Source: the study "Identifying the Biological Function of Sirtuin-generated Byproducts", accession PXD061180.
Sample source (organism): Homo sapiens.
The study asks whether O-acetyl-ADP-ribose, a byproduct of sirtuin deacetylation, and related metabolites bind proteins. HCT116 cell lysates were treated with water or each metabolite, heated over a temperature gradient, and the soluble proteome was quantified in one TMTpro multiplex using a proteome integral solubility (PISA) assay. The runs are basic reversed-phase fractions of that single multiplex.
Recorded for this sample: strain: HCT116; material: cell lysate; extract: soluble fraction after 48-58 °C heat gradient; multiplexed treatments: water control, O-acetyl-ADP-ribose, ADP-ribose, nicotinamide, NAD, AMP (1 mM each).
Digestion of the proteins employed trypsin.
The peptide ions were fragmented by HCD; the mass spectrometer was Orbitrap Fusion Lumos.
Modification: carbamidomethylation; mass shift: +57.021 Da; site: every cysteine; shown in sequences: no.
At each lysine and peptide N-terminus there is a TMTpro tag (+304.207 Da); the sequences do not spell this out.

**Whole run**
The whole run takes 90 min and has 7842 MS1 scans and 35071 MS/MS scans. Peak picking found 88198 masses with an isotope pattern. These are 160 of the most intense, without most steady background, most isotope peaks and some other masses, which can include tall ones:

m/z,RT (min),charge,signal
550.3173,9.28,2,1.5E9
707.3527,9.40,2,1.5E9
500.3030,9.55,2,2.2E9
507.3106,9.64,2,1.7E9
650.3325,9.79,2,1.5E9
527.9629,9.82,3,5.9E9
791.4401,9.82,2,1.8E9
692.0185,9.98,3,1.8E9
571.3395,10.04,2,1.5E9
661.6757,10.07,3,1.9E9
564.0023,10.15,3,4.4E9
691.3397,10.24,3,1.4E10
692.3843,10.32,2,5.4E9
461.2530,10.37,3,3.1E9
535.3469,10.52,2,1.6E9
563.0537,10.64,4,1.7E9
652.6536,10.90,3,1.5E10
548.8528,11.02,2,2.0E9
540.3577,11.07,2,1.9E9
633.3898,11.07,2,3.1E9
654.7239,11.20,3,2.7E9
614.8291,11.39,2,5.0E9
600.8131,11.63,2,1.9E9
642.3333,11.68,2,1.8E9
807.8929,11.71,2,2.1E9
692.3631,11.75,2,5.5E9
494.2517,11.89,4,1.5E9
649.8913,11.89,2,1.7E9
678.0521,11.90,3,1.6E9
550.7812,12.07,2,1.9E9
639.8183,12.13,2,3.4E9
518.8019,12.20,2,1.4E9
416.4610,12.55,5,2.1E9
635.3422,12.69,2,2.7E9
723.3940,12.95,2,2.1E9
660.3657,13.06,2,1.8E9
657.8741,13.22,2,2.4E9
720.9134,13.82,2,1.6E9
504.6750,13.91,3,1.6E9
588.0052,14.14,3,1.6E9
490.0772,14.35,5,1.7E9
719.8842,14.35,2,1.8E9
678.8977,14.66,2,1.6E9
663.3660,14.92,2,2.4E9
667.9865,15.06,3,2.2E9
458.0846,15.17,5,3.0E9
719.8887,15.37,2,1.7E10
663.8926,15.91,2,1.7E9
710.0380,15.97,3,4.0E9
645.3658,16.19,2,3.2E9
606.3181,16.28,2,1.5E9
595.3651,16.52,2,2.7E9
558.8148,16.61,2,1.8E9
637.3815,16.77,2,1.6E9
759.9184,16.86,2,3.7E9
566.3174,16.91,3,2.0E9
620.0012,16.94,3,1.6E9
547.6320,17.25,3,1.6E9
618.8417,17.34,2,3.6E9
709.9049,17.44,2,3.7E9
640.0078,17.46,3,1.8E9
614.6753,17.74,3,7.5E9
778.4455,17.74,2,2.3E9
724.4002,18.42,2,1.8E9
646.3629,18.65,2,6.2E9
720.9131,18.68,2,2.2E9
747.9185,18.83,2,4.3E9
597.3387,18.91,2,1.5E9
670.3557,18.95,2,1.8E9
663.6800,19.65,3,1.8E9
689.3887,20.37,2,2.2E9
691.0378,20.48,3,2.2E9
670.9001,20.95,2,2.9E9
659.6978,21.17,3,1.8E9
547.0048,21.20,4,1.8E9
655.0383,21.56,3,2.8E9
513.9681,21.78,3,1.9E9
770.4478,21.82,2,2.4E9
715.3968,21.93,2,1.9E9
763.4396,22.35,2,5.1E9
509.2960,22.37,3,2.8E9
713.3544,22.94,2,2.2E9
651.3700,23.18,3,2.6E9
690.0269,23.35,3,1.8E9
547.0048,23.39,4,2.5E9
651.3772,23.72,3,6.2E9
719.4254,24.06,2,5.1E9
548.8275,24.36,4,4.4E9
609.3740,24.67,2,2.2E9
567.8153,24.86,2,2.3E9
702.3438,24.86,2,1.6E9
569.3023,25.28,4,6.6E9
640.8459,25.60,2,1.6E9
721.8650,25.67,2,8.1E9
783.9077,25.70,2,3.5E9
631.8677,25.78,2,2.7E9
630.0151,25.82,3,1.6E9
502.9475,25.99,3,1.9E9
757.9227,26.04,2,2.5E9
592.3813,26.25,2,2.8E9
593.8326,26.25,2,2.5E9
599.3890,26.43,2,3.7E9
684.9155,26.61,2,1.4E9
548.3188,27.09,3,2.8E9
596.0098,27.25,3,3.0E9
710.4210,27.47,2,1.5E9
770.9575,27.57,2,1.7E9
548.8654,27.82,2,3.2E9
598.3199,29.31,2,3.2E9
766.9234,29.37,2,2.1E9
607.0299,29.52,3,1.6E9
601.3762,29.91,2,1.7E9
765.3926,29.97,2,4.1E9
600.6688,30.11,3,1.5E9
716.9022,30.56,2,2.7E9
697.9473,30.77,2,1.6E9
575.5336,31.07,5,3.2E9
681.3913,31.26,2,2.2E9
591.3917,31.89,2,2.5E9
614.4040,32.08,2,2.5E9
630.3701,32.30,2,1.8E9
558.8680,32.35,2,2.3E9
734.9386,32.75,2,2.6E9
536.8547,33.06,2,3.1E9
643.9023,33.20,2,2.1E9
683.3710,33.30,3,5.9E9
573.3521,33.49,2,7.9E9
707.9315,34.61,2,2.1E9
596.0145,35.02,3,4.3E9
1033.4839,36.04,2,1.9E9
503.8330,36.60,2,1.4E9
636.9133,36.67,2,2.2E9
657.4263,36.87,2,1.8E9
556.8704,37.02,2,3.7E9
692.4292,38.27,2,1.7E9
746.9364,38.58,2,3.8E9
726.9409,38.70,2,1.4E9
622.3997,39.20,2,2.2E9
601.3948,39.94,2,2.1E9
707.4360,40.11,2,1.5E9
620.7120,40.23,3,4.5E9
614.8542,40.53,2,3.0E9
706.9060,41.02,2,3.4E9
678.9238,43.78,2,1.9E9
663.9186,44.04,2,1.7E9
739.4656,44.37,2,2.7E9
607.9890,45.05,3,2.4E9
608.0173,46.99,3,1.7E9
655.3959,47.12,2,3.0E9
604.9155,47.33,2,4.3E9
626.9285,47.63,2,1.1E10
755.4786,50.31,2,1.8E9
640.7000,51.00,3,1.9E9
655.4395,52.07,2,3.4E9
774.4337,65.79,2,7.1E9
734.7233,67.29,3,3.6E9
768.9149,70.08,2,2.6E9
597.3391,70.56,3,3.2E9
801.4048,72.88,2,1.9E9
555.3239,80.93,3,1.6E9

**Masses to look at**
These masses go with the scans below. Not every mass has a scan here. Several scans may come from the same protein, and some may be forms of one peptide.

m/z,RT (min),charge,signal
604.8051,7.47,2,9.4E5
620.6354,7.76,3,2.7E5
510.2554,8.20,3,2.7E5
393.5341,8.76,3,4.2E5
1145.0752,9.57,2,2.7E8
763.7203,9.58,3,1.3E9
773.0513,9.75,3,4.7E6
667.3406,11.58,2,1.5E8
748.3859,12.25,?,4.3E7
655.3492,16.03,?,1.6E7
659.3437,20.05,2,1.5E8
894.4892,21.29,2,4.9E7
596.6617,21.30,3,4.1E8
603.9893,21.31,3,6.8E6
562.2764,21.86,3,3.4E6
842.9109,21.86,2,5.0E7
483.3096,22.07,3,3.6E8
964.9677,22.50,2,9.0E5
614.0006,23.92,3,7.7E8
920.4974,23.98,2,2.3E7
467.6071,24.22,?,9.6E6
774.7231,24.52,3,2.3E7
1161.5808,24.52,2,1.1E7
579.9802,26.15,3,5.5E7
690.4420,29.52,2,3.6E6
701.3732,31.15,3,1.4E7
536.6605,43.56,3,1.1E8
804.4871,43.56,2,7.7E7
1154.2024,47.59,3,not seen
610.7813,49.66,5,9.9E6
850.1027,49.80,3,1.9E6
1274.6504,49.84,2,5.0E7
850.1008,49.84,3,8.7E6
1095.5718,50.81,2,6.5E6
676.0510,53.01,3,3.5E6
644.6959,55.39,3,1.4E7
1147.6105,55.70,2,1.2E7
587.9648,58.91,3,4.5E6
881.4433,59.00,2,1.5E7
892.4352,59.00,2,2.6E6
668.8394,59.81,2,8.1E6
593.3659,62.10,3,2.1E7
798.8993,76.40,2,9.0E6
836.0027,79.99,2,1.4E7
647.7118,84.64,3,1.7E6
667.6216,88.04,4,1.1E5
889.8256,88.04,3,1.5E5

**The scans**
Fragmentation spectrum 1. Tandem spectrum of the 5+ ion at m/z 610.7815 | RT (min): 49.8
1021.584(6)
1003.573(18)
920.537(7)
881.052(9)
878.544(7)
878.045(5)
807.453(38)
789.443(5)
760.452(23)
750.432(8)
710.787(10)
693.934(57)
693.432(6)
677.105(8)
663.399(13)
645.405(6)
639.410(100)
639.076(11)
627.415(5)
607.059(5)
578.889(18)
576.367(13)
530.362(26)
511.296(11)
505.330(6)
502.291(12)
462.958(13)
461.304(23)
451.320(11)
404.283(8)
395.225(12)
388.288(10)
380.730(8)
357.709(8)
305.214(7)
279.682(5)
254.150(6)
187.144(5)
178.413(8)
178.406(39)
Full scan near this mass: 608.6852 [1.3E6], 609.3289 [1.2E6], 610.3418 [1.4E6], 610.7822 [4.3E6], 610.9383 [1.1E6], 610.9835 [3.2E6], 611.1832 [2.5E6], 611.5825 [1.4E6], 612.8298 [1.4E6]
Best hit: VTASSGITIPKPPKPPDK
Match confidence: 0.99
Source protein: SWI/SNF-related matrix-associated actin-dependent regulator of chromatin subfamily E member 1 (SMARCE1, Q969G3)
Peak labels:
ion	m/z
y9³⁺	639.410
y7²⁺	693.934
b6	807.453
internal PK	530.362
y4	760.452
b8-H2O	1003.573
y7³⁺	462.958
b4	663.399
b3	576.367
y1	451.320
y11³⁺	710.787
b5	750.432
b1	404.283
y4²⁺	380.730
y10³⁺	677.105
intact tag	305.214
b7	920.537
b8	1021.584
b2	505.330
y6²⁺	645.405
b6-H2O	789.443
y8³⁺	607.059
internal PKP	627.415

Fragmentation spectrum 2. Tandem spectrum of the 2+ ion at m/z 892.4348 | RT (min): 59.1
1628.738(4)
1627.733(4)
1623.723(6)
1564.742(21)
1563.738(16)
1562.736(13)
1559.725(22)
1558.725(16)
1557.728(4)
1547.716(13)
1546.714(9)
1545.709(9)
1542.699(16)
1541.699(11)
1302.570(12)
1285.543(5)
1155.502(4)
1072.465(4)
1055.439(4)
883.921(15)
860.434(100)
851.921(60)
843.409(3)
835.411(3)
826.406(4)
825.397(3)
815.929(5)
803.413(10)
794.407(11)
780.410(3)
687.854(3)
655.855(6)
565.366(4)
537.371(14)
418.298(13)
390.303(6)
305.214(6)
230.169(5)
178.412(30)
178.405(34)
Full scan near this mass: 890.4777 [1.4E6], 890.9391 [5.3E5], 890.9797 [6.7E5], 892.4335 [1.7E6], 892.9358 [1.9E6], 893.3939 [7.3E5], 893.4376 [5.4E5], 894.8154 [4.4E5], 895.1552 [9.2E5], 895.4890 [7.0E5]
Best hit: LFM[Oxidation]AQALQEYNN + a sodium ion in place of a proton (+21.982 Da) (site open)
Match confidence: 0.40
Source protein: Eukaryotic translation initiation factor 3 subunit H (EIF3H, O15372), if the peptide is right
Peak labels:
ion	m/z
p-CH4SO²⁺	860.434
p-NH3²⁺	883.921
a2	537.371
b1	418.298
y11-CH4SO	1302.570
a1	390.303
intact tag	305.214
y10-CH4SO	1155.502
y9	1072.465
y9-NH3	1055.439
b2	565.366

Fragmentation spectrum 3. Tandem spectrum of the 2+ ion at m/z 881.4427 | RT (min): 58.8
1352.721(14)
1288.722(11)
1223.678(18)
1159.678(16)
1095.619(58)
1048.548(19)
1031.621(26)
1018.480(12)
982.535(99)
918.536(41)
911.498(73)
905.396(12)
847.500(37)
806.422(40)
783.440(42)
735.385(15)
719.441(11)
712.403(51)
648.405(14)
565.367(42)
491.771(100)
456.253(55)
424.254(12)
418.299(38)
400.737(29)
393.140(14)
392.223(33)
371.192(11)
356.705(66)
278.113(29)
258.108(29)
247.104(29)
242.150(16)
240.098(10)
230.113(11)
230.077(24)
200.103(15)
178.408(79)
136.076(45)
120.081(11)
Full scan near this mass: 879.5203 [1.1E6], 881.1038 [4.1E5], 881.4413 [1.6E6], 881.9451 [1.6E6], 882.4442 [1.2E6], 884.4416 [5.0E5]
Best hit: LFM[Oxidation]AQALQEYNN
Match confidence: 0.99
Source protein: Eukaryotic translation initiation factor 3 subunit H (EIF3H, O15372)
Peak labels:
ion	m/z
b6	982.535
b5	911.498
b7	1095.619
b3	712.403
imm. Y	136.076
b4	783.440
b2	565.367
b6-CH4SO	918.536
b1	418.299
b5-CH4SO	847.500
internal QE	258.108
y2	247.104
internal YN	278.113
b7-CH4SO	1031.621
y2-NH3	230.077
b8	1223.678
internal LQ	242.150
b8-CH4SO	1159.678
internal AQ	200.103
y3-NH3	393.140
b9	1352.721
b3-CH4SO	648.405
internal LQE	371.192
b4-CH4SO	719.441
imm. F	120.081
b9-CH4SO	1288.722
internal QE-CO	230.113
internal QE-H2O	240.098

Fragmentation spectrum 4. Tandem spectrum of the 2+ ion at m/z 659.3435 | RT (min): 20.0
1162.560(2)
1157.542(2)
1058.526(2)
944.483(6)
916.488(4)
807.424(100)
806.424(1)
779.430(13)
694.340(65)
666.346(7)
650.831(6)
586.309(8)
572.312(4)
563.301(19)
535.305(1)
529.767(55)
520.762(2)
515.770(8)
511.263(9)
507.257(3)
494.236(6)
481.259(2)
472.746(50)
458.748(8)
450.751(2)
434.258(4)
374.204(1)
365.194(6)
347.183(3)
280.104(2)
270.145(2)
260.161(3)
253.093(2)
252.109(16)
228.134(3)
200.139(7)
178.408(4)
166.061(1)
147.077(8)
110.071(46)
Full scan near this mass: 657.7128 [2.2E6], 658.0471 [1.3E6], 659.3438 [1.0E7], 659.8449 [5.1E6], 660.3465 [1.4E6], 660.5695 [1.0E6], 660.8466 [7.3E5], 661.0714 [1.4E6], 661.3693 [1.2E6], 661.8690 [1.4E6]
Best hit: EEMIHNLQ
Match confidence: 0.99
Source protein: 26S proteasome non-ATPase regulatory subunit 12 (PSMD12, O00232)
Peak labels:
ion	m/z
b4	807.424
b3	694.340
b6²⁺	529.767
b5²⁺	472.746
imm. H	110.071
b2	563.301
internal HN	252.109
a4	779.430
y4	511.263
y1	147.077
b7²⁺	586.309
a3	666.346
internal NL-CO	200.139
y4-NH3	494.236
b5	944.483
p-NH3²⁺	650.831
internal IHN	365.194
b1	434.258
a5	916.488
y2	260.161
internal NL	228.134
b6	1058.526
b6-H2O²⁺	520.762
a2	535.305
y3	374.204

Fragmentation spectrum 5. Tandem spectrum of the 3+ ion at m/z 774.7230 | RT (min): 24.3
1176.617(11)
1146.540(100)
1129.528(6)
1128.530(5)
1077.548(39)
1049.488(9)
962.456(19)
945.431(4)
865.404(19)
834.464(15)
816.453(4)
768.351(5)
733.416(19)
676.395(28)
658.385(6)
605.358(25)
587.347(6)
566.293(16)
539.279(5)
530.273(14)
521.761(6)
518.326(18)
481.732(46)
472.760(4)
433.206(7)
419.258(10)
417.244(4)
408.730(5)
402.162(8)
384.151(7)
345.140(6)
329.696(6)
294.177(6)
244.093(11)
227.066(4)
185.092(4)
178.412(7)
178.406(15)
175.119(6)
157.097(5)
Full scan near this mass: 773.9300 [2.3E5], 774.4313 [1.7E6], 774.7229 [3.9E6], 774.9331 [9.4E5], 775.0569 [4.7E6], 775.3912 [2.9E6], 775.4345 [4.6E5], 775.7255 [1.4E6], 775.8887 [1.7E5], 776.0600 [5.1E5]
Best hit: NVSAGTQDVPSPPSDYVER
Match confidence: 0.99
Source protein: Occludin (OCLN, Q16625)
Peak labels:
ion	m/z
y10	1146.540
y8²⁺	481.732
b8	1077.548
b4	676.395
b3	605.358
y7	865.404
b5	733.416
y8	962.456
b2	518.326
y4	566.293
b6	834.464
internal QD	244.093
b9	1176.617
b1	419.258
y9	1049.488
internal GTQD	402.162
y7²⁺	433.206
y1	175.119
internal TQD	345.140
y10-H2O M+1	1129.528
b3-H2O	587.347
b4-H2O	658.385
y10-H2O	1128.530
y6	768.351
internal PS-CO	157.097
internal PS	185.092
y8-NH3	945.431
b6-H2O	816.453

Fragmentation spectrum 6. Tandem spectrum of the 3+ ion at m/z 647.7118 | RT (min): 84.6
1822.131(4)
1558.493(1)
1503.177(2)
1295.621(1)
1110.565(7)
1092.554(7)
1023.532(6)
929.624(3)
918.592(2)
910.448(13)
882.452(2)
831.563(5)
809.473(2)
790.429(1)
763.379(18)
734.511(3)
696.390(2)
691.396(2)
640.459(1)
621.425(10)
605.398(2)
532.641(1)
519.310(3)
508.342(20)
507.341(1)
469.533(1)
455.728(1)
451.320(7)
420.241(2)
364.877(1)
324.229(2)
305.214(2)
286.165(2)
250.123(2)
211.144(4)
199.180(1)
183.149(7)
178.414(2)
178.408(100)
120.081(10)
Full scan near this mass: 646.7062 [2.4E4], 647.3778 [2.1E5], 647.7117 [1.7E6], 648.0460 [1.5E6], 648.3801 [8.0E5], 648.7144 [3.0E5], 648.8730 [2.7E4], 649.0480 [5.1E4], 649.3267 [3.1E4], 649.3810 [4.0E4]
Best hit: DVEDFLSPLLGK
Match confidence: 0.99
Source protein: Large ribosomal subunit protein mL49 (MRPL49, Q13405)
Peak labels:
ion	m/z
y2	508.342
b4	763.379
b5	910.448
y3	621.425
imm. F	120.081
b7	1110.565
internal PL-CO	183.149
y1	451.320
b7-H2O	1092.554
b6	1023.532
y5	831.563
internal PL	211.144
y4	734.511
b2	519.310
b1	420.241
a5	882.452
intact tag	305.214
y6	918.592
internal PLL	324.229
y7-H2O²⁺	507.341

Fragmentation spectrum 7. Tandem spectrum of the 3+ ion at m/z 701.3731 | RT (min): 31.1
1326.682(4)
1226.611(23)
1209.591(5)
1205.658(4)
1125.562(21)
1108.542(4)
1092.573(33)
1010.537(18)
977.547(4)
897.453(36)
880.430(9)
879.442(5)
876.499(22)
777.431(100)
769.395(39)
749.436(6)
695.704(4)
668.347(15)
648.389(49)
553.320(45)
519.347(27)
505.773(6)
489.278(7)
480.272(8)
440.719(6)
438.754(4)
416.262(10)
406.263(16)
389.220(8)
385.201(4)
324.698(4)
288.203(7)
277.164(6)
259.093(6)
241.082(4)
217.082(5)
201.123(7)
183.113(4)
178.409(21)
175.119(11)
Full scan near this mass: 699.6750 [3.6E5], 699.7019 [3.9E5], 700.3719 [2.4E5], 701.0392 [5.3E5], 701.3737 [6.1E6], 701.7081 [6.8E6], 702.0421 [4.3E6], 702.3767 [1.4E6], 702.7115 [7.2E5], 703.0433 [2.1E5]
Best hit: TIEEVTDLQTDHQLR
Match confidence: 0.99
Source protein: Cilia- and flagella-associated protein 418 (CFAP418, Q96NL8)
Peak labels:
ion	m/z
b4	777.431
b3	648.389
y4	553.320
y6	769.395
y7	897.453
b7	1092.573
b2	519.347
y10	1226.611
b5	876.499
y9	1125.562
y8	1010.537
b1	406.263
y5	668.347
y1	175.119
y3	416.262
y7-NH3	880.430
internal VT	201.123
y2	288.203
a4	749.436
y4²⁺	277.164
y7-NH3²⁺	440.719
y8²⁺	505.773
internal EE	259.093
y10-NH3	1209.591
y7-H2O	879.442
internal TD	217.082
y9-NH3	1108.542
internal VT-H2O	183.113
p-NH3³⁺	695.704
b8	1205.658
b6	977.547
y6²⁺	385.201
internal EE-H2O	241.082

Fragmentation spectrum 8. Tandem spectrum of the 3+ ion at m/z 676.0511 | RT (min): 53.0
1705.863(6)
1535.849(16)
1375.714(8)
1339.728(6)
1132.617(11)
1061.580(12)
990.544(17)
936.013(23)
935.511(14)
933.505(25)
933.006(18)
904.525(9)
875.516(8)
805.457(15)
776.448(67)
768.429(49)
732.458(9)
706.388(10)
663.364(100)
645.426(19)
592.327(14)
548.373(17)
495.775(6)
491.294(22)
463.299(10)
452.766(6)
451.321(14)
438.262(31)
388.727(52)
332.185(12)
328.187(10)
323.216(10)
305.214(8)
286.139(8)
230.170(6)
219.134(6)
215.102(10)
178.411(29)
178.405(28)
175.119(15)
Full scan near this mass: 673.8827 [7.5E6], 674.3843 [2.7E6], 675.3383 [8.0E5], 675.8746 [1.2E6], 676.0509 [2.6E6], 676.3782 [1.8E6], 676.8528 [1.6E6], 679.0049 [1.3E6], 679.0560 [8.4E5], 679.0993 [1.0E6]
Best hit: unknown

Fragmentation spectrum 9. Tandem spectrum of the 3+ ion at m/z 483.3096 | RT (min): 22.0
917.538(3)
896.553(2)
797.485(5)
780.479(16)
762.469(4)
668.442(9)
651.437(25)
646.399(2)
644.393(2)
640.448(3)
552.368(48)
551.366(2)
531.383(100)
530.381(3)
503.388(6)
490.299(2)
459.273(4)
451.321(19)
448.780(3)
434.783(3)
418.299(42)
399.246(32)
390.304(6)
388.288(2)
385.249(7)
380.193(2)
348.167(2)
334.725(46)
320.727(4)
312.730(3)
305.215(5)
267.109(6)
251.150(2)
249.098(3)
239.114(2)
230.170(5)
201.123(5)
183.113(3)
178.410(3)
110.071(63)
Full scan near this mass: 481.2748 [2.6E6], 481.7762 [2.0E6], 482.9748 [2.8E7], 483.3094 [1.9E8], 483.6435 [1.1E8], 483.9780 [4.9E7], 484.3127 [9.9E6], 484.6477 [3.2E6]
Best hit: ILHESIK
Match confidence: 0.75
Peak labels:
ion	m/z
b2	531.383
imm. H	110.071
b3²⁺	334.725
b1	418.299
b4²⁺	399.246
y3	651.437
y1	451.321
y4	780.479
b3	668.442
a2	503.388
internal HE	267.109
a1	390.304
intact tag	305.215
b4	797.485
internal SI	201.123
y5²⁺	459.273
y4-H2O	762.469
y5	917.538
a3	640.448
internal HE-H2O	249.098
internal SI-H2O	183.113
internal HE-CO	239.114
b6-H2O²⁺	490.299
internal LH	251.150
internal LHE	380.193

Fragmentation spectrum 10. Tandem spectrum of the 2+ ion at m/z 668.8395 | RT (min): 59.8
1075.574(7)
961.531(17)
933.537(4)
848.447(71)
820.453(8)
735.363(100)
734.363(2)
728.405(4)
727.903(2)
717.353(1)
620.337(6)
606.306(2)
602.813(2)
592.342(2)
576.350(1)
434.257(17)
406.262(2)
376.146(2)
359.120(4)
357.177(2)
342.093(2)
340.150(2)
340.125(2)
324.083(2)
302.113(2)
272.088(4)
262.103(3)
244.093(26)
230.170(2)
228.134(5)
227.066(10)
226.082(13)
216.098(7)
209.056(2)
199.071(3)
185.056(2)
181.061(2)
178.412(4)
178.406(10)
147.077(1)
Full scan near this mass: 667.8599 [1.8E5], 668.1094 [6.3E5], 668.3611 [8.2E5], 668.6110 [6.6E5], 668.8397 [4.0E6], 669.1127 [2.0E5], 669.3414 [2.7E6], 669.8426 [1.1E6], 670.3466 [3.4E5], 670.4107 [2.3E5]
Best hit: EWDLLNEN
Match confidence: 0.99
Source protein: 26S proteasome non-ATPase regulatory subunit 12 (PSMD12, O00232)
Peak labels:
ion	m/z
b3	735.363
b4	848.447
y2-H2O	244.093
b5	961.531
b1	434.257
a4	820.453
b6	1075.574
b2	620.337
internal LN	228.134
y3-NH3	359.120
a5	933.537
y2	262.103
y3	376.146
internal LNE	357.177
a1	406.262
a2	592.342
internal WD	302.113

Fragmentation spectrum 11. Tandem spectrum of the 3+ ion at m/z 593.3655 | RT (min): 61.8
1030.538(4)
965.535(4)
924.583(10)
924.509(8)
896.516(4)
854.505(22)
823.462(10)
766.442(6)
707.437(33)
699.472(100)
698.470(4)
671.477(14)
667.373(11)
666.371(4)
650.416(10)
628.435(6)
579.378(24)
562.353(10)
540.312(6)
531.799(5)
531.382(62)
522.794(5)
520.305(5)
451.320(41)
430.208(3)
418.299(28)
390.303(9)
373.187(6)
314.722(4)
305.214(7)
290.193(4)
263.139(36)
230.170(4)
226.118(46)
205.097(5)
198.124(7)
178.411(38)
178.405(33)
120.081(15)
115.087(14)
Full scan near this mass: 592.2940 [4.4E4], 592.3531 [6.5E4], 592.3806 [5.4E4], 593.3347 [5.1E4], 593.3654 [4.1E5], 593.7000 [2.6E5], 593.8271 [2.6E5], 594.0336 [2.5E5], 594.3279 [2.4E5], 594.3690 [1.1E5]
Best hit: ILPAPQFGAQK
Match confidence: 0.99
Source protein: BCAS3 microtubule associated cell migration factor (BCAS3, Q9H6U6)
Peak labels:
ion	m/z
b4	699.472
b2	531.382
internal PQ	226.118
y1	451.320
y4	707.437
b1	418.299
y2	579.378
y5	854.505
imm. F	120.081
a4	671.477
y3	650.416
b6	924.583
y2-NH3	562.353
a1	390.303
intact tag	305.214
internal PQ-CO	198.124
b3	628.435
y7²⁺	540.312
internal PQF	373.187
internal FG	205.097
y7-NH3²⁺	531.799
y6-NH3	965.535
y2²⁺	290.193
internal PQFG	430.208

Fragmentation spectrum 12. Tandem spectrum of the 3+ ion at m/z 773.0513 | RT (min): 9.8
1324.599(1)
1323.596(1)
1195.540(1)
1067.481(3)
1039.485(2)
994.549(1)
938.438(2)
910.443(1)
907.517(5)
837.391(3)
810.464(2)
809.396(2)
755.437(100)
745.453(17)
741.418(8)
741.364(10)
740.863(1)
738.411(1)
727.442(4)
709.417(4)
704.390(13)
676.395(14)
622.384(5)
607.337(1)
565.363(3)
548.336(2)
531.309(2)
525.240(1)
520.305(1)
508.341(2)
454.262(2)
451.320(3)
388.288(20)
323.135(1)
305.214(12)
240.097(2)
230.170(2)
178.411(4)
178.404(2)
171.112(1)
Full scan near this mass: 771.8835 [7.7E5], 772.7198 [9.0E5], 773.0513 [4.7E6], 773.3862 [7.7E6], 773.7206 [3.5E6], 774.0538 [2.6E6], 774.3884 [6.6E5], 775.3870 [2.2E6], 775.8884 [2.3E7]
Best hit: SQSS[Formyl]DTEQQSPTSGGGK
Match confidence: 0.55
Other possibilities: SQSSDT[Formyl]EQQSPTSGGGK (confidence 0.30)
The site of the modification is ambiguous.
Source protein: Eukaryotic translation initiation factor 4B (EIF4B, P23588)
Peak labels for the leading candidate:
ion	m/z
intact tag	305.214
y7	907.517
y4	622.384
y5	709.417
y3	565.363
b7	1067.481
b5	837.391
y1	451.320
y6	810.464
a7	1039.485
a5	809.396
y7²⁺	454.262
y3-NH3	548.336
y2	508.341
b6	938.438
b8	1195.540
b2	520.305
b9 M+1	1324.599
b9	1323.596
a6	910.443
b3	607.337
y8	994.549

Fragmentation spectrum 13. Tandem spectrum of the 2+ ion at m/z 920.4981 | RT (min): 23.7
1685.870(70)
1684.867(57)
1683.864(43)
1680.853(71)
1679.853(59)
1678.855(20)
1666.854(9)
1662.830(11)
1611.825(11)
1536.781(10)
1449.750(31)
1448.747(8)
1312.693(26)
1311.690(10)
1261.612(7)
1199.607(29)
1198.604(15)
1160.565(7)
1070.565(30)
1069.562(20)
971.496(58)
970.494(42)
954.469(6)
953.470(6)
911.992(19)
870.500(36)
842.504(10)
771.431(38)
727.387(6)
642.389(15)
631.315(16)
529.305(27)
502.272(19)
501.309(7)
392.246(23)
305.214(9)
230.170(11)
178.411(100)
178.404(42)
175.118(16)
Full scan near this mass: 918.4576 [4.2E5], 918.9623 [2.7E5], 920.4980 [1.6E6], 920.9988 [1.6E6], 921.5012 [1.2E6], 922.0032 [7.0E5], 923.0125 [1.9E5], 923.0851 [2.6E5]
Best hit: SHLEVPLEENVNR
Match confidence: 0.99
Source protein: Coiled-coil domain-containing protein 124 (CCDC124, Q96CT7)
Peak labels:
ion	m/z
y8	970.494
b4	771.431
b5	870.500
b2	529.305
b1	392.246
y9	1069.562
y4	502.272
y5	631.315
y1	175.118
y10	1198.604
b3	642.389
y11	1311.690
a5	842.504
intact tag	305.214
y12	1448.747
a2	501.309
y8-NH3 M+1	954.469
y8-NH3	953.470

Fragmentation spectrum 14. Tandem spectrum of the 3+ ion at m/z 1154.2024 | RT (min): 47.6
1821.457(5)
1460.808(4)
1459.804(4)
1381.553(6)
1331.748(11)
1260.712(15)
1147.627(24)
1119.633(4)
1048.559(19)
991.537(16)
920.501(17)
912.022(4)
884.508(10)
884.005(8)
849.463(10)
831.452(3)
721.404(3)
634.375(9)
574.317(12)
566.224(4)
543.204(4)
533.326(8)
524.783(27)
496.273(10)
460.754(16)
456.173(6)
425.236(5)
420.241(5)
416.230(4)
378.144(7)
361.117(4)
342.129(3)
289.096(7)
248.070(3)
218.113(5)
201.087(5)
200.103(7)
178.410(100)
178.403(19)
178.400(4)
Best hit: DITSQAAGVLAQSSTSEEPDENSSSVTSCQA
Match confidence: 0.99
Source protein: RING finger protein 141 (RNF141, Q8WVD5)
Peak labels:
ion	m/z
b9	1147.627
b8	1048.559
b6	920.501
b7	991.537
b10	1260.712
b11	1331.748
b5	849.463
b3	634.375
b2	533.326
y2-H2O	200.103
internal CQ	289.096
y3	378.144
internal PDEN	456.173
y13	1381.553
y2-NH3	201.087
y2	218.113
b1	420.241
y5	566.224
y3-NH3	361.117
a9	1119.633
b12 M+1	1460.808
b12	1459.804
internal PDENS	543.204
b4	721.404
internal EPD	342.129
internal SC	248.070
b5-H2O	831.452

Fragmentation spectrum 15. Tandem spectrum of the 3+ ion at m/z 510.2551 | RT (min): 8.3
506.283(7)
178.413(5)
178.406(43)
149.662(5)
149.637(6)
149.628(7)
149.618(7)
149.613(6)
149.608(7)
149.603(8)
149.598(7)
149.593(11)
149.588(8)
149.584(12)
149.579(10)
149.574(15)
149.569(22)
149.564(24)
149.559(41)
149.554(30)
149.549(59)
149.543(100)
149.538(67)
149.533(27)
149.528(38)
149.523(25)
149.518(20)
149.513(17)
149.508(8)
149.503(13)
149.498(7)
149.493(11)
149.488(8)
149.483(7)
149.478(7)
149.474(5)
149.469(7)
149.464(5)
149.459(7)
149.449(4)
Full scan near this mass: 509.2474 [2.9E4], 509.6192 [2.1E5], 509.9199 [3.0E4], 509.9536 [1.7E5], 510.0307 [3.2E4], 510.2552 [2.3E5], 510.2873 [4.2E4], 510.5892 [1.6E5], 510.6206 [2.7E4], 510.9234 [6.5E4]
Best hit: M[Oxidation]ADEAGQPHRP
Match confidence: 0.50
Source protein: RING finger protein 141 (RNF141, Q8WVD5), if the peptide is right
Peak labels:
ion	m/z
y4	506.283

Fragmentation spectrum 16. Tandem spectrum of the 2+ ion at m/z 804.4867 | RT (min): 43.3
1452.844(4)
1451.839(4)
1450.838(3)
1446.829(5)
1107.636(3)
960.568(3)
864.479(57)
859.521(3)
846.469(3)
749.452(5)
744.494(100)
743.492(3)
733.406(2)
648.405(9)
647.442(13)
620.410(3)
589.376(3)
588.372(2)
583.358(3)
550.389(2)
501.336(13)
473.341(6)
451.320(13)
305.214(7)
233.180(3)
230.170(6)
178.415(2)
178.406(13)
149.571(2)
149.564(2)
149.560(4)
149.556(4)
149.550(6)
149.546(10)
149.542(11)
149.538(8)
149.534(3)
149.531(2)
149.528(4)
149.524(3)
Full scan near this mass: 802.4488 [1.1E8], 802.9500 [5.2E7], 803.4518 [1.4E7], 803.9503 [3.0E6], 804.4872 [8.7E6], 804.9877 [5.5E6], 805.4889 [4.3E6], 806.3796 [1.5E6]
Best hit: PVFTDPPVK
Match confidence: 0.99
Source protein: Peptidyl-prolyl cis-trans isomerase NIMA-interacting 4 (PIN4, Q9Y237)
Peak labels:
ion	m/z
y4	744.494
b5	864.479
b2	501.336
y1	451.320
y3	647.442
b3	648.405
intact tag	305.214
a2	473.341
b4	749.452
y5	859.521
y7	1107.636
y6	960.568
a3	620.410
b5-H2O	846.469
y2	550.389

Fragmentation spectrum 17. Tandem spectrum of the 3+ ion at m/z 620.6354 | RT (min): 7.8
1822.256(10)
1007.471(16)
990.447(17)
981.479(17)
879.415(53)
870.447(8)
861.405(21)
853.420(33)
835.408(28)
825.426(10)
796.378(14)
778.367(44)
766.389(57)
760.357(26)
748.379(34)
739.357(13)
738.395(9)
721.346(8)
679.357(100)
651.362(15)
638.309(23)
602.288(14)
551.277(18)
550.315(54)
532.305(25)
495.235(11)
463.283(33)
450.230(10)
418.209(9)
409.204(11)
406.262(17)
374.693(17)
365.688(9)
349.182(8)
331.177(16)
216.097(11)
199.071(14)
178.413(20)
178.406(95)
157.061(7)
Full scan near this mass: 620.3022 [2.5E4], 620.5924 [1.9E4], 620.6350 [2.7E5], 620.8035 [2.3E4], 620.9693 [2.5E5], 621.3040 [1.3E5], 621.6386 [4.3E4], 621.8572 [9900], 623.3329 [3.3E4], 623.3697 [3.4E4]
Best hit: unassigned

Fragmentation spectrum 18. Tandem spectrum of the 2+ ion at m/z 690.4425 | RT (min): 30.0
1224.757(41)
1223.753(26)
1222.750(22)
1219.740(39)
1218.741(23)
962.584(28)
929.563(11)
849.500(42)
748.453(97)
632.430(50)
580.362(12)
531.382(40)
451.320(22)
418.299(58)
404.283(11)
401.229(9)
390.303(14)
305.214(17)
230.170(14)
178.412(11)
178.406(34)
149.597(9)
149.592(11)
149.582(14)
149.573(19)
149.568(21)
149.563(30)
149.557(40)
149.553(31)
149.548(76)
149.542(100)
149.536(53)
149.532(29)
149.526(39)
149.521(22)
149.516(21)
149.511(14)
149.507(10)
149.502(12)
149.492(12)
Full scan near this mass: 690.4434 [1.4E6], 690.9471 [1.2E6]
Best hit: LITPAEK
Match confidence: 0.98
Source protein: BRO1 domain-containing protein BROX (BROX, Q5VW32)
Peak labels:
ion	m/z
y4	748.453
b1	418.299
b3	632.430
y5	849.500
b2	531.382
y6	962.584
y1	451.320
intact tag	305.214
a1	390.303
y2	580.362
b6	929.563

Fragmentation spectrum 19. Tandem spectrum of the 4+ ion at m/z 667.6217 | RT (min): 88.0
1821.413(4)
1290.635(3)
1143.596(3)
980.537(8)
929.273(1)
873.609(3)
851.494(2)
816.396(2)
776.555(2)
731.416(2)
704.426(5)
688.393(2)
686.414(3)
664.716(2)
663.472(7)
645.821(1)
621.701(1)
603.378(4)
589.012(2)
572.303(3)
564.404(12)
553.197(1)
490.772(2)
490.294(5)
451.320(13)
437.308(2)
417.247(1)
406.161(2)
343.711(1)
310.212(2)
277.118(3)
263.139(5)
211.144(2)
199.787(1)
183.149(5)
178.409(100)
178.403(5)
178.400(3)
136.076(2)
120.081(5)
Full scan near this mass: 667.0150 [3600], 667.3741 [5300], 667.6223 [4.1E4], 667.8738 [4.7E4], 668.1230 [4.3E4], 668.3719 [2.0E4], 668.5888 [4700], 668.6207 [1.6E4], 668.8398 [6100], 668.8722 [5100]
Best hit: ANITFEYM[Oxidation]FEEVPIVIK
Match confidence: 0.99
Source protein: Eukaryotic translation initiation factor 3 subunit H (EIF3H, O15372)
Peak labels:
ion	m/z
y1	451.320
y2	564.404
b6	980.537
y3	663.472
b4	704.426
b2	490.294
imm. F	120.081
b3	603.378
y5	873.609
b7	1143.596
b4-H2O	686.414
b8	1290.635
internal VPI	310.212
b5	851.494
imm. Y	136.076
y4	776.555
internal FEE	406.161
y5²⁺	437.308
internal M[Oxidation]FEE	553.197

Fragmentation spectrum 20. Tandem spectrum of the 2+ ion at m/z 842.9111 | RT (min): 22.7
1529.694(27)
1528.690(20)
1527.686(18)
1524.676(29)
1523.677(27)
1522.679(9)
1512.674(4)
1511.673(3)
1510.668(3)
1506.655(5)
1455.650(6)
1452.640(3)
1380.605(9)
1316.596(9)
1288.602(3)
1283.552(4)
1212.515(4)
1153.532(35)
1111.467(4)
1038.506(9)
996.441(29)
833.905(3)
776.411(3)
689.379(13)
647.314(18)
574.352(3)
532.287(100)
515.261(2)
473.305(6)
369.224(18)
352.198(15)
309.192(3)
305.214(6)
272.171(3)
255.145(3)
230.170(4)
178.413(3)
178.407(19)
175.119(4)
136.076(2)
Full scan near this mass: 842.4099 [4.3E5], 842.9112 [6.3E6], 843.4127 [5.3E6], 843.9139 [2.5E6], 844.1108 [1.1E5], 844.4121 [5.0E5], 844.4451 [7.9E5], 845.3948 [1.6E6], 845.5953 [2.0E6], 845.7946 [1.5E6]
Best hit: PATDSFDDYPPR
Match confidence: 0.99
Source protein: Eukaryotic translation initiation factor 4B (EIF4B, P23588)
Peak labels:
ion	m/z
y4	532.287
b8	1153.532
y8	996.441
y3	369.224
y5	647.314
y3-NH3	352.198
b4	689.379
b7	1038.506
b9	1316.596
intact tag	305.214
b2	473.305
y11	1283.552
y10	1212.515
y1	175.119
y9	1111.467
y2-NH3	255.145
p-H2O²⁺	833.905
b5	776.411
y2	272.171
a9	1288.602
b3	574.352
imm. Y	136.076
y4-NH3	515.261

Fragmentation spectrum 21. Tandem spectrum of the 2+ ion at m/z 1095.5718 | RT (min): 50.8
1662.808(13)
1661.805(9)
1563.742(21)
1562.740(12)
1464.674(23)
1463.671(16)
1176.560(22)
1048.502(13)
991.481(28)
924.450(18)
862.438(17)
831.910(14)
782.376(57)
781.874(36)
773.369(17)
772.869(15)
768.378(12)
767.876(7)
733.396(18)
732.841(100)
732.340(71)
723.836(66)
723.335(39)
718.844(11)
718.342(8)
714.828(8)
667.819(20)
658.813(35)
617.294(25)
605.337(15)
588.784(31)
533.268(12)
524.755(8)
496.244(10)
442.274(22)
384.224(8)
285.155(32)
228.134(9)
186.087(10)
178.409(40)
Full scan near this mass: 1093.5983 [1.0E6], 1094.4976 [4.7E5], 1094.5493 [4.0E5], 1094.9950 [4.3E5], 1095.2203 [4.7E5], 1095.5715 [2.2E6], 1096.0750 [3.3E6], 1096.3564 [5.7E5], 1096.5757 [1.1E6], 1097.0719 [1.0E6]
Best hit: HYQEEGQGTEVVQGVLL
Match confidence: 0.99
Source protein: Eukaryotic translation initiation factor 3 subunit H (EIF3H, O15372)
Peak labels:
ion	m/z
b10²⁺ M+1	732.841
b10²⁺	732.340
b10-H2O²⁺ M+1	723.836
b11²⁺ M+1	782.376
b10-H2O²⁺	723.335
b11²⁺	781.874
b9-H2O²⁺	658.813
internal VQG	285.155
b5	991.481
b8²⁺	617.294
b10 M+1	1464.674
b1	442.274
b7	1176.560
b11 M+1	1563.742
b9²⁺	667.819
b3	733.396
b11-H2O²⁺ M+1	773.369
b4	862.438
b10	1463.671
b11-H2O²⁺	772.869
b2	605.337
b6	1048.502
b12 M+1	1662.808
b11	1562.740
internal GQ	186.087
internal VQ	228.134
b12	1661.805
internal VVQG	384.224

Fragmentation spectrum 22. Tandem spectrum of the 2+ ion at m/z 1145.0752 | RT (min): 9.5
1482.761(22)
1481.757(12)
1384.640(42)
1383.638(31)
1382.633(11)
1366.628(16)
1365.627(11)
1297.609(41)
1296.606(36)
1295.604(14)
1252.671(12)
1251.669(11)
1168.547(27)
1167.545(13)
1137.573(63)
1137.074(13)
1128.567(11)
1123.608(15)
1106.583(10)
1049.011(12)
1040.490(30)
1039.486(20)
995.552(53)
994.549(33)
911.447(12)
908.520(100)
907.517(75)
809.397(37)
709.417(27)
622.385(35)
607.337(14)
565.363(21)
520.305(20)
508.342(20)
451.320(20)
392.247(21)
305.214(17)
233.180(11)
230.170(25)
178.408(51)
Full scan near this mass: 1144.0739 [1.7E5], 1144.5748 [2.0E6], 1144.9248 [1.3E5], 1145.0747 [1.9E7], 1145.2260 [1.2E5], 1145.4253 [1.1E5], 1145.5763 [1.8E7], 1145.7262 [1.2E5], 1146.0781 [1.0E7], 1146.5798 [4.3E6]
Best hit: SQSSDTEQQSPTSGGGK
Match confidence: 0.99
Source protein: Eukaryotic translation initiation factor 4B (EIF4B, P23588)
Peak labels:
ion	m/z
y7	907.517
b5	809.397
y4	622.385
y8	994.549
y5	709.417
y3	565.363
b1	392.247
y1	451.320
y2	508.342
b7	1039.486
b2	520.305
intact tag	305.214
b3	607.337
b9	1295.604
b8	1167.545
b10	1382.633

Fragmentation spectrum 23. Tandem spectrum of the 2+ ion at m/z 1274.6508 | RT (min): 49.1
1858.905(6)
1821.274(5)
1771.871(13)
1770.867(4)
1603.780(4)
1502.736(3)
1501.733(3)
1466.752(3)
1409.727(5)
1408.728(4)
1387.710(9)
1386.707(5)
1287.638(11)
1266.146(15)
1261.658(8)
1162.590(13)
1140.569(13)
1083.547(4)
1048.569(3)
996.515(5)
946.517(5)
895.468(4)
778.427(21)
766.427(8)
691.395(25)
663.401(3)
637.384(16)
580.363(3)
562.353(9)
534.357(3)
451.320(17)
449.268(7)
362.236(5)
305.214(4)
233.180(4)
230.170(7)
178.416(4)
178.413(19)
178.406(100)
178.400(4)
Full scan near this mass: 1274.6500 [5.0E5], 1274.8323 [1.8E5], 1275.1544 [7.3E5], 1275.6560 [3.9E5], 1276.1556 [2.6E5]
Best hit: GSLESPATDVFGSTEEGEK
Match confidence: 0.99
Source protein: 26S proteasome non-ATPase regulatory subunit 12 (PSMD12, O00232)
Peak labels:
ion	m/z
b4	691.395
b5	778.427
y1	451.320
y3	637.384
p-NH3²⁺	1266.146
y8	1140.569
b9	1162.590
y9	1287.638
b3	562.353
b10	1261.658
y4	766.427
b2	449.268
b7	946.517
y6	996.515
y10	1386.707
b11 M+1	1409.727
b1	362.236
intact tag	305.214
y5	895.468
b11	1408.728
y14	1770.867
y7	1083.547
y11 M+1	1502.736
y2	580.363
y11	1501.733
a3	534.357
a4	663.401

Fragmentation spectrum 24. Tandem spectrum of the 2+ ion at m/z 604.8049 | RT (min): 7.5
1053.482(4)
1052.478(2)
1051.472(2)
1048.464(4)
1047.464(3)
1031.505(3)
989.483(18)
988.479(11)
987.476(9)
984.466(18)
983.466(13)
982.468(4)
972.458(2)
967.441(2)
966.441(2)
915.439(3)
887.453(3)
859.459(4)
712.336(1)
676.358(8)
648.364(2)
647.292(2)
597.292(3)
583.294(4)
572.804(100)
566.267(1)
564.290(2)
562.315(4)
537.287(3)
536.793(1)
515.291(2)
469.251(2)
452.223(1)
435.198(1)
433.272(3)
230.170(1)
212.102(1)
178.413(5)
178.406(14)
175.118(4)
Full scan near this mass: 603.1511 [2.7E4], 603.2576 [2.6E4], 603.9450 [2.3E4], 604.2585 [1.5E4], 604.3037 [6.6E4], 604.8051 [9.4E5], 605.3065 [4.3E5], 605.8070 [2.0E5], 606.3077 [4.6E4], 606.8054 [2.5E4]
Best hit: QENPNM[Oxidation]R
Match confidence: 0.90
Source protein: Coiled-coil domain-containing protein 124 (CCDC124, Q96CT7)
Peak labels:
ion	m/z
p-CH4SO²⁺	572.804
b3	676.358
b2	562.315
y1	175.118
y5-CH4SO	583.294
a5	859.459
b1	433.272
b5	887.453
y4-CH4SO	469.251
y5	647.292
a3	648.364
y6-CH4SO	712.336

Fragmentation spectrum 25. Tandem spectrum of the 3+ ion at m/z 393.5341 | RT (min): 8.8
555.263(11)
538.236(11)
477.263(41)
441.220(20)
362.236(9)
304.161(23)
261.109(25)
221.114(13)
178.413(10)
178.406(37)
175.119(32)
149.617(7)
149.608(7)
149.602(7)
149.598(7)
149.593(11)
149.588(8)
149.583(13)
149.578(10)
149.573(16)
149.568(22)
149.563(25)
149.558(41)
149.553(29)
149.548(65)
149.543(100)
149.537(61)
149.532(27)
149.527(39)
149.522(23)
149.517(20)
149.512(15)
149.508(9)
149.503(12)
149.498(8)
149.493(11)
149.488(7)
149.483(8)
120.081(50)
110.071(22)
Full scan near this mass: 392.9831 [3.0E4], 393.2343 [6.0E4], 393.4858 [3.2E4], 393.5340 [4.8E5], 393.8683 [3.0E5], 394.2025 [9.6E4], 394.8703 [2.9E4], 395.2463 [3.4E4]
Best hit: GDFNHER
Match confidence: 0.99
Source protein: Sodium/potassium-transporting ATPase subunit beta-1 (ATP1B1, P05026)
Peak labels:
ion	m/z
imm. F	120.081
b2	477.263
y1	175.119
y2	304.161
imm. H	110.071
y3	441.220
y3²⁺	221.114
y4	555.263
y4-NH3	538.236
b1	362.236

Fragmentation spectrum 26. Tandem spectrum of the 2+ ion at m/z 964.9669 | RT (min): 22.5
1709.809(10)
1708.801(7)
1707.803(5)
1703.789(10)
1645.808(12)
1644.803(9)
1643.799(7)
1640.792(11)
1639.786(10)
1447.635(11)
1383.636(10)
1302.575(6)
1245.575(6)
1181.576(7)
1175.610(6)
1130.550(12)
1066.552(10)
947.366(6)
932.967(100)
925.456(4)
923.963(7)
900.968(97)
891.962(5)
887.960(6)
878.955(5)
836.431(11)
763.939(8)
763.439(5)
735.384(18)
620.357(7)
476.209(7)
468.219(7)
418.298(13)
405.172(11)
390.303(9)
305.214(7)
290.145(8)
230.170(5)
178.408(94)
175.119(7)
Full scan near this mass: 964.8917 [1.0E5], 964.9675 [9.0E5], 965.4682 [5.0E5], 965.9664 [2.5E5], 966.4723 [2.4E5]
Best hit: ISDDTPLEM[Oxidation]M[Oxidation]TSPR
Match confidence: 0.90
Source protein: BCAS3 microtubule associated cell migration factor (BCAS3, Q9H6U6)
Peak labels:
ion	m/z
p-CH4SO²⁺	932.967
b4	735.384
b1	418.298
y10-CH4SO	1130.550
y13-CH4SO	1447.635
b5	836.431
a1	390.303
b3	620.357
y1	175.119
intact tag	305.214
b8	1175.610
y11-CH4SO	1245.575

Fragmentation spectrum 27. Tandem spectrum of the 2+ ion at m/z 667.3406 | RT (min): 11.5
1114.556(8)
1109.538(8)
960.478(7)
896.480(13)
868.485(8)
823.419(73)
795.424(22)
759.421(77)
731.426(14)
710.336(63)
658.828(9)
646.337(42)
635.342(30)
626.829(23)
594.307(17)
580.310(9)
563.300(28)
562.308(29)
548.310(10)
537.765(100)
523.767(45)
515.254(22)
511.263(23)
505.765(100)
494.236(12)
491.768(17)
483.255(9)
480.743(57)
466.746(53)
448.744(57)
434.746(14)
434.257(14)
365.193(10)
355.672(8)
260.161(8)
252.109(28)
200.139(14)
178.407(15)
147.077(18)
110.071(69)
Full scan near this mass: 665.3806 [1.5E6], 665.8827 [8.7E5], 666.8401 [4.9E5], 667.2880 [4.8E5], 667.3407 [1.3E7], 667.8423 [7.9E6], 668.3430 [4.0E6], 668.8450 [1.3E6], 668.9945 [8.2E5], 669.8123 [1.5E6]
Against scan 4, this peptide measures about 15.99 Da heavier. The peaks in common include scan 4's b1, b2, y1, y2 and y4. Shifted by that mass, divided by the ion's charge: that scan's b3 to 710.336, b4 to 823.419, b5 to 960.478, b5²⁺ to 480.743, b6²⁺ to 537.765.
Best hit: EEM[Oxidation]IHNLQ
Match confidence: 0.99
Source protein: 26S proteasome non-ATPase regulatory subunit 12 (PSMD12, O00232)
Peak labels:
ion	m/z
b6²⁺	537.765
b4-CH4SO	759.421
b4	823.419
imm. H	110.071
b3	710.336
b5²⁺	480.743
b3-CH4SO	646.337
p-CH4SO²⁺	635.342
b2	563.300
internal HN	252.109
y4	511.263
a4	795.424
y1	147.077
b7²⁺	594.307
b1	434.257
b5-CH4SO	896.480
y4-NH3	494.236
internal IHN	365.193
p-NH3²⁺	658.828
y2	260.161
b5	960.478

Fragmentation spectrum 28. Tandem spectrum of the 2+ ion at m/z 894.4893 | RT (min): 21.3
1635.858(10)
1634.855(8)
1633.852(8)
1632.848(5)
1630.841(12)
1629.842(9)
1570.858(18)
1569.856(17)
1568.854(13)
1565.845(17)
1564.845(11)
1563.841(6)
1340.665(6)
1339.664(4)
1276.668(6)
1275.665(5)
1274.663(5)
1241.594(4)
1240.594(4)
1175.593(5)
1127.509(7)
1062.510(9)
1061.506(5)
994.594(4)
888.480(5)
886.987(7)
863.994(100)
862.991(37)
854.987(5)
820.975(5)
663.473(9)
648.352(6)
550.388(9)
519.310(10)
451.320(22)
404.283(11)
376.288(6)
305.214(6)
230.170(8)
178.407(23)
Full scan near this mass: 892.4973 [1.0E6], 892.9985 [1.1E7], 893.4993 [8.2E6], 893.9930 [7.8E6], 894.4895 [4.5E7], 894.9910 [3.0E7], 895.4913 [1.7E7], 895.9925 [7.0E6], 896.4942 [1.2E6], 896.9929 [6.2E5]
Best hit: VDEM[Oxidation]SQDIVK
Match confidence: 0.99
Source protein: Eukaryotic translation initiation factor 3 subunit H (EIF3H, O15372)
Peak labels:
ion	m/z
y1	451.320
b1	404.283
b2	519.310
y2	550.388
y3	663.473
b3	648.352
intact tag	305.214
a1	376.288
b7-CH4SO	1061.506

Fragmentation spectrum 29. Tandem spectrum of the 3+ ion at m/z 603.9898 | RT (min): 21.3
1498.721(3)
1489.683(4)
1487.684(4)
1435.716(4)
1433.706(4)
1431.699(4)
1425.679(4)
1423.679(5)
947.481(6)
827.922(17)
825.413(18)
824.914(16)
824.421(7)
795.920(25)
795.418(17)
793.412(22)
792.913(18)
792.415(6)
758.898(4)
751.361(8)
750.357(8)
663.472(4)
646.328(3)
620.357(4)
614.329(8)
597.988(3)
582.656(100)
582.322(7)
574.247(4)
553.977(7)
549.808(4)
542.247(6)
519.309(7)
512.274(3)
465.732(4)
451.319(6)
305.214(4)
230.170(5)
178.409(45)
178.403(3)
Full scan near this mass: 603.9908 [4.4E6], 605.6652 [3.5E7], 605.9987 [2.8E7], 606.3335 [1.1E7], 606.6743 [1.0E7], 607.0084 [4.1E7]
Best hit: unassigned

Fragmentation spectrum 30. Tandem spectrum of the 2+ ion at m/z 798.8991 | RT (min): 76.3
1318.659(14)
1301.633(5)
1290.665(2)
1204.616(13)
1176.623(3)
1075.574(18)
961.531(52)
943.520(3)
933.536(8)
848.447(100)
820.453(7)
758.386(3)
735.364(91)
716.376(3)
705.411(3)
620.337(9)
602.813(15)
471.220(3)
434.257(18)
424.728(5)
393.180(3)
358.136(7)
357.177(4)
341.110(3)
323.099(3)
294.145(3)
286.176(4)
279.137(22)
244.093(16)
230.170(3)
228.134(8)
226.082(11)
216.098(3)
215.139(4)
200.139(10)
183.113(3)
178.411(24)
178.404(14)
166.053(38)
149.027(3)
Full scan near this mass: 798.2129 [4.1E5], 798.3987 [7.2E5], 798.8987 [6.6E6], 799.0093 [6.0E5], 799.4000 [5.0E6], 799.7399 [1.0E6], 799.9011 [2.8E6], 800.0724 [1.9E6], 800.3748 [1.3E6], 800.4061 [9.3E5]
Relative to scan 10, the neutral mass is about 260.12 Da heavier. The peaks in common include that scan's b1, b2, b3, b4, b5 and b6.
Best hit: EWDLLNENIM[Oxidation]
Match confidence: 0.99
Source protein: 26S proteasome non-ATPase regulatory subunit 12 (PSMD12, O00232)
Peak labels:
ion	m/z
b4	848.447
b3	735.364
b5	961.531
y1	166.053
y2	279.137
b1	434.257
b6	1075.574
internal NE	244.093
b8	1318.659
b7	1204.616
internal NE-H2O	226.082
internal LN-CO	200.139
b2	620.337
internal LN	228.134
a5	933.536
a4	820.453
internal NEN	358.136
b8-NH3	1301.633
y2-CH4SO	215.139
internal LNE	357.177
internal LNEN	471.220
y3	393.180
b5-H2O	943.520
internal NE-CO	216.098
a7	1176.623
a8	1290.665

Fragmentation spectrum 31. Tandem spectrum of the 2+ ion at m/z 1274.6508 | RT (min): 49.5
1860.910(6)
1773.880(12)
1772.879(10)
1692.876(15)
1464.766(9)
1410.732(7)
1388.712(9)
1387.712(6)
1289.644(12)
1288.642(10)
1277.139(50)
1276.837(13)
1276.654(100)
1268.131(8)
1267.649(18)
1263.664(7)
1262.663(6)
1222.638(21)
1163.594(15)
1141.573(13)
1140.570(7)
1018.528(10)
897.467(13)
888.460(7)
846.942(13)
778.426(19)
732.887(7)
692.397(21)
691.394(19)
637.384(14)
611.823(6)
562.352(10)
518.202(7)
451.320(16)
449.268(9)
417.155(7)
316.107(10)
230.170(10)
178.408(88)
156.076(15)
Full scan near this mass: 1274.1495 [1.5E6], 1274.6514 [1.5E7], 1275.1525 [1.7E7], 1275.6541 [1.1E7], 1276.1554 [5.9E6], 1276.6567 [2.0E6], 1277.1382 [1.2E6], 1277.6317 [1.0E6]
Same precursor as scan 23 and at about the same time. The peaks in common include scan 23's b2, b3, b4, b5, y1, y3 and y8.
Best hit: GSLESPATDVFGSTEEGEK
Match confidence: 0.90
Source protein: 26S proteasome non-ATPase regulatory subunit 12 (PSMD12, O00232)
Peak labels:
ion	m/z
b4	691.394
b5	778.426
y1	451.320
y3	637.384
b3	562.352
b2	449.268
y8	1140.570

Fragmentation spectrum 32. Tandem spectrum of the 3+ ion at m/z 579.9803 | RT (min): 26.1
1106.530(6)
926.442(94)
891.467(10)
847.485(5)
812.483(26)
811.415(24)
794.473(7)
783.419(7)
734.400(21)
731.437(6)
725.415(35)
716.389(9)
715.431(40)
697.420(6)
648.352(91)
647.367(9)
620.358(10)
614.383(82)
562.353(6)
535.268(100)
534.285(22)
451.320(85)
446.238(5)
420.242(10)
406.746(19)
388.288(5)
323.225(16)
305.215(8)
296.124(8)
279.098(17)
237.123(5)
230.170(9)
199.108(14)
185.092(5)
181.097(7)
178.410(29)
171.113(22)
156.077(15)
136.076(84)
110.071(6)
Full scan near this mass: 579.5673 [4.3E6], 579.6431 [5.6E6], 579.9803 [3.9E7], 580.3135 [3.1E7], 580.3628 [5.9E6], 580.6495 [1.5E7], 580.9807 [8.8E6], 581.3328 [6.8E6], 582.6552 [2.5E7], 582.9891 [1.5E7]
Best hit: DDIYDPTYK
Match confidence: 0.99
Source protein: Stearoyl-CoA desaturase (SCD, O00767)
Peak labels:
ion	m/z
b2	535.268
b5	926.442
b3	648.352
y1	451.320
imm. Y	136.076
y2	614.383
y3	715.431
y4	812.483
b4	811.415
internal PT-CO	171.113
y4²⁺	406.746
internal YD	279.098
internal PT	199.108
b1	420.242
a3	620.358
intact tag	305.215
internal PT-H2O	181.097
a4	783.419
y4-H2O	794.473
b7-H2O	1106.530
y3-H2O	697.420

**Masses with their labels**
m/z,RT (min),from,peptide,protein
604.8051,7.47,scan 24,QENPNM[Oxidation]R,CCDC124
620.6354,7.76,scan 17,unlabelled,-
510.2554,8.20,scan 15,M[Oxidation]ADEAGQPHRP (only a guess),"RNF141, if the peptide is right"
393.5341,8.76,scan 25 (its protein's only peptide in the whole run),GDFNHER,ATP1B1 (rests on one peptide)
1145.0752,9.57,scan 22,SQSSDTEQQSPTSGGGK,EIF4B
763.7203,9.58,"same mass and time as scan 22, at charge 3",SQSSDTEQQSPTSGGGK,EIF4B
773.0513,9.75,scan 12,SQSS[Formyl]DTEQQSPTSGGGK (site uncertain),EIF4B
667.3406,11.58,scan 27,EEM[Oxidation]IHNLQ,PSMD12
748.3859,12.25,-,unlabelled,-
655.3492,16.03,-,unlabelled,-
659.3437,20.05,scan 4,EEMIHNLQ,PSMD12
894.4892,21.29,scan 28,VDEM[Oxidation]SQDIVK,EIF3H
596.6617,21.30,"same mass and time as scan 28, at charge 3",VDEM[Oxidation]SQDIVK,EIF3H
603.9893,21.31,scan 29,unlabelled,-
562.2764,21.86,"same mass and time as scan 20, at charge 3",PATDSFDDYPPR,EIF4B
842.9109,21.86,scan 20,PATDSFDDYPPR,EIF4B
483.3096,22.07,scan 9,ILHESIK (uncertain),-
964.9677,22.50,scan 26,ISDDTPLEM[Oxidation]M[Oxidation]TSPR,BCAS3
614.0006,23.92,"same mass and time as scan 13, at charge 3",SHLEVPLEENVNR,CCDC124
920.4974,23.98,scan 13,SHLEVPLEENVNR,CCDC124
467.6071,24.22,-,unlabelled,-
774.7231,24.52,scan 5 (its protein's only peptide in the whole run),NVSAGTQDVPSPPSDYVER,OCLN (rests on one peptide)
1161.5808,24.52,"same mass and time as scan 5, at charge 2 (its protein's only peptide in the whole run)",NVSAGTQDVPSPPSDYVER,OCLN (rests on one peptide)
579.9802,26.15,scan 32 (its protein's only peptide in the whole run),DDIYDPTYK,SCD (rests on one peptide)
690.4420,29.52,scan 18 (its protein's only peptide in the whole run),LITPAEK,BROX (rests on one peptide)
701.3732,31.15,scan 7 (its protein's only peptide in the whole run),TIEEVTDLQTDHQLR,CFAP418 (rests on one peptide)
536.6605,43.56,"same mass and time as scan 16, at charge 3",PVFTDPPVK,PIN4
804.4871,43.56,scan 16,PVFTDPPVK,PIN4
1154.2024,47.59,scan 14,DITSQAAGVLAQSSTSEEPDENSSSVTSCQA,RNF141
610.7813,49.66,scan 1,VTASSGITIPKPPKPPDK,SMARCE1
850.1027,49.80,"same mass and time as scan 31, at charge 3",GSLESPATDVFGSTEEGEK,PSMD12
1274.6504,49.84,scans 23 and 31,GSLESPATDVFGSTEEGEK,PSMD12
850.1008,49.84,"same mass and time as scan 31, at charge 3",GSLESPATDVFGSTEEGEK,PSMD12
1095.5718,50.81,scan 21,HYQEEGQGTEVVQGVLL,EIF3H
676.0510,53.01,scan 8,unlabelled,-
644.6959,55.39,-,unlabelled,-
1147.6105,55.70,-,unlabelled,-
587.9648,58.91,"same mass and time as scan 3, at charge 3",LFM[Oxidation]AQALQEYNN,EIF3H
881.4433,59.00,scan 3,LFM[Oxidation]AQALQEYNN,EIF3H
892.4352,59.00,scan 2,"LFM[Oxidation]AQALQEYNN, carrying a sodium ion in place of a proton (+21.982 Da) at an undetermined site (only a guess)","EIF3H, if the peptide is right"
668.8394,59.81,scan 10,EWDLLNEN,PSMD12
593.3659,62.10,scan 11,ILPAPQFGAQK,BCAS3
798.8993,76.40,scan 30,EWDLLNENIM[Oxidation],PSMD12
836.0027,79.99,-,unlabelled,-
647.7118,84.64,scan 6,DVEDFLSPLLGK,MRPL49
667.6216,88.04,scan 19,ANITFEYM[Oxidation]FEEVPIVIK,EIF3H
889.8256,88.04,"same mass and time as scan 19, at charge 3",ANITFEYM[Oxidation]FEEVPIVIK,EIF3H

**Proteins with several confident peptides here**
- Scans 3, 19, 21 and 28: 4 peptides of Eukaryotic translation initiation factor 3 subunit H (EIF3H, O15372). These scans cover residues 52-68, 190-206, 250-259 and 341-352 of its 352 residues. Scan 2 may belong here too.
- Scans 4, 10, 23, 27, 30 and 31: 4 peptides of 26S proteasome non-ATPase regulatory subunit 12 (PSMD12, O00232). These scans cover residues 79-88, 331-349 and 449-456 of its 456 residues.
- Scans 11 and 26: 2 peptides of BCAS3 microtubule associated cell migration factor (BCAS3, Q9H6U6). These scans cover residues 128-138 and 638-651 of its 928 residues.
- Scans 12, 20 and 22: 2 peptides of Eukaryotic translation initiation factor 4B (EIF4B, P23588). These scans cover residues 203-214 and 495-511 of its 611 residues.
- Scans 13 and 24: 2 peptides of Coiled-coil domain-containing protein 124 (CCDC124, Q96CT7). These scans cover residues 122-134 and 186-192 of its 223 residues.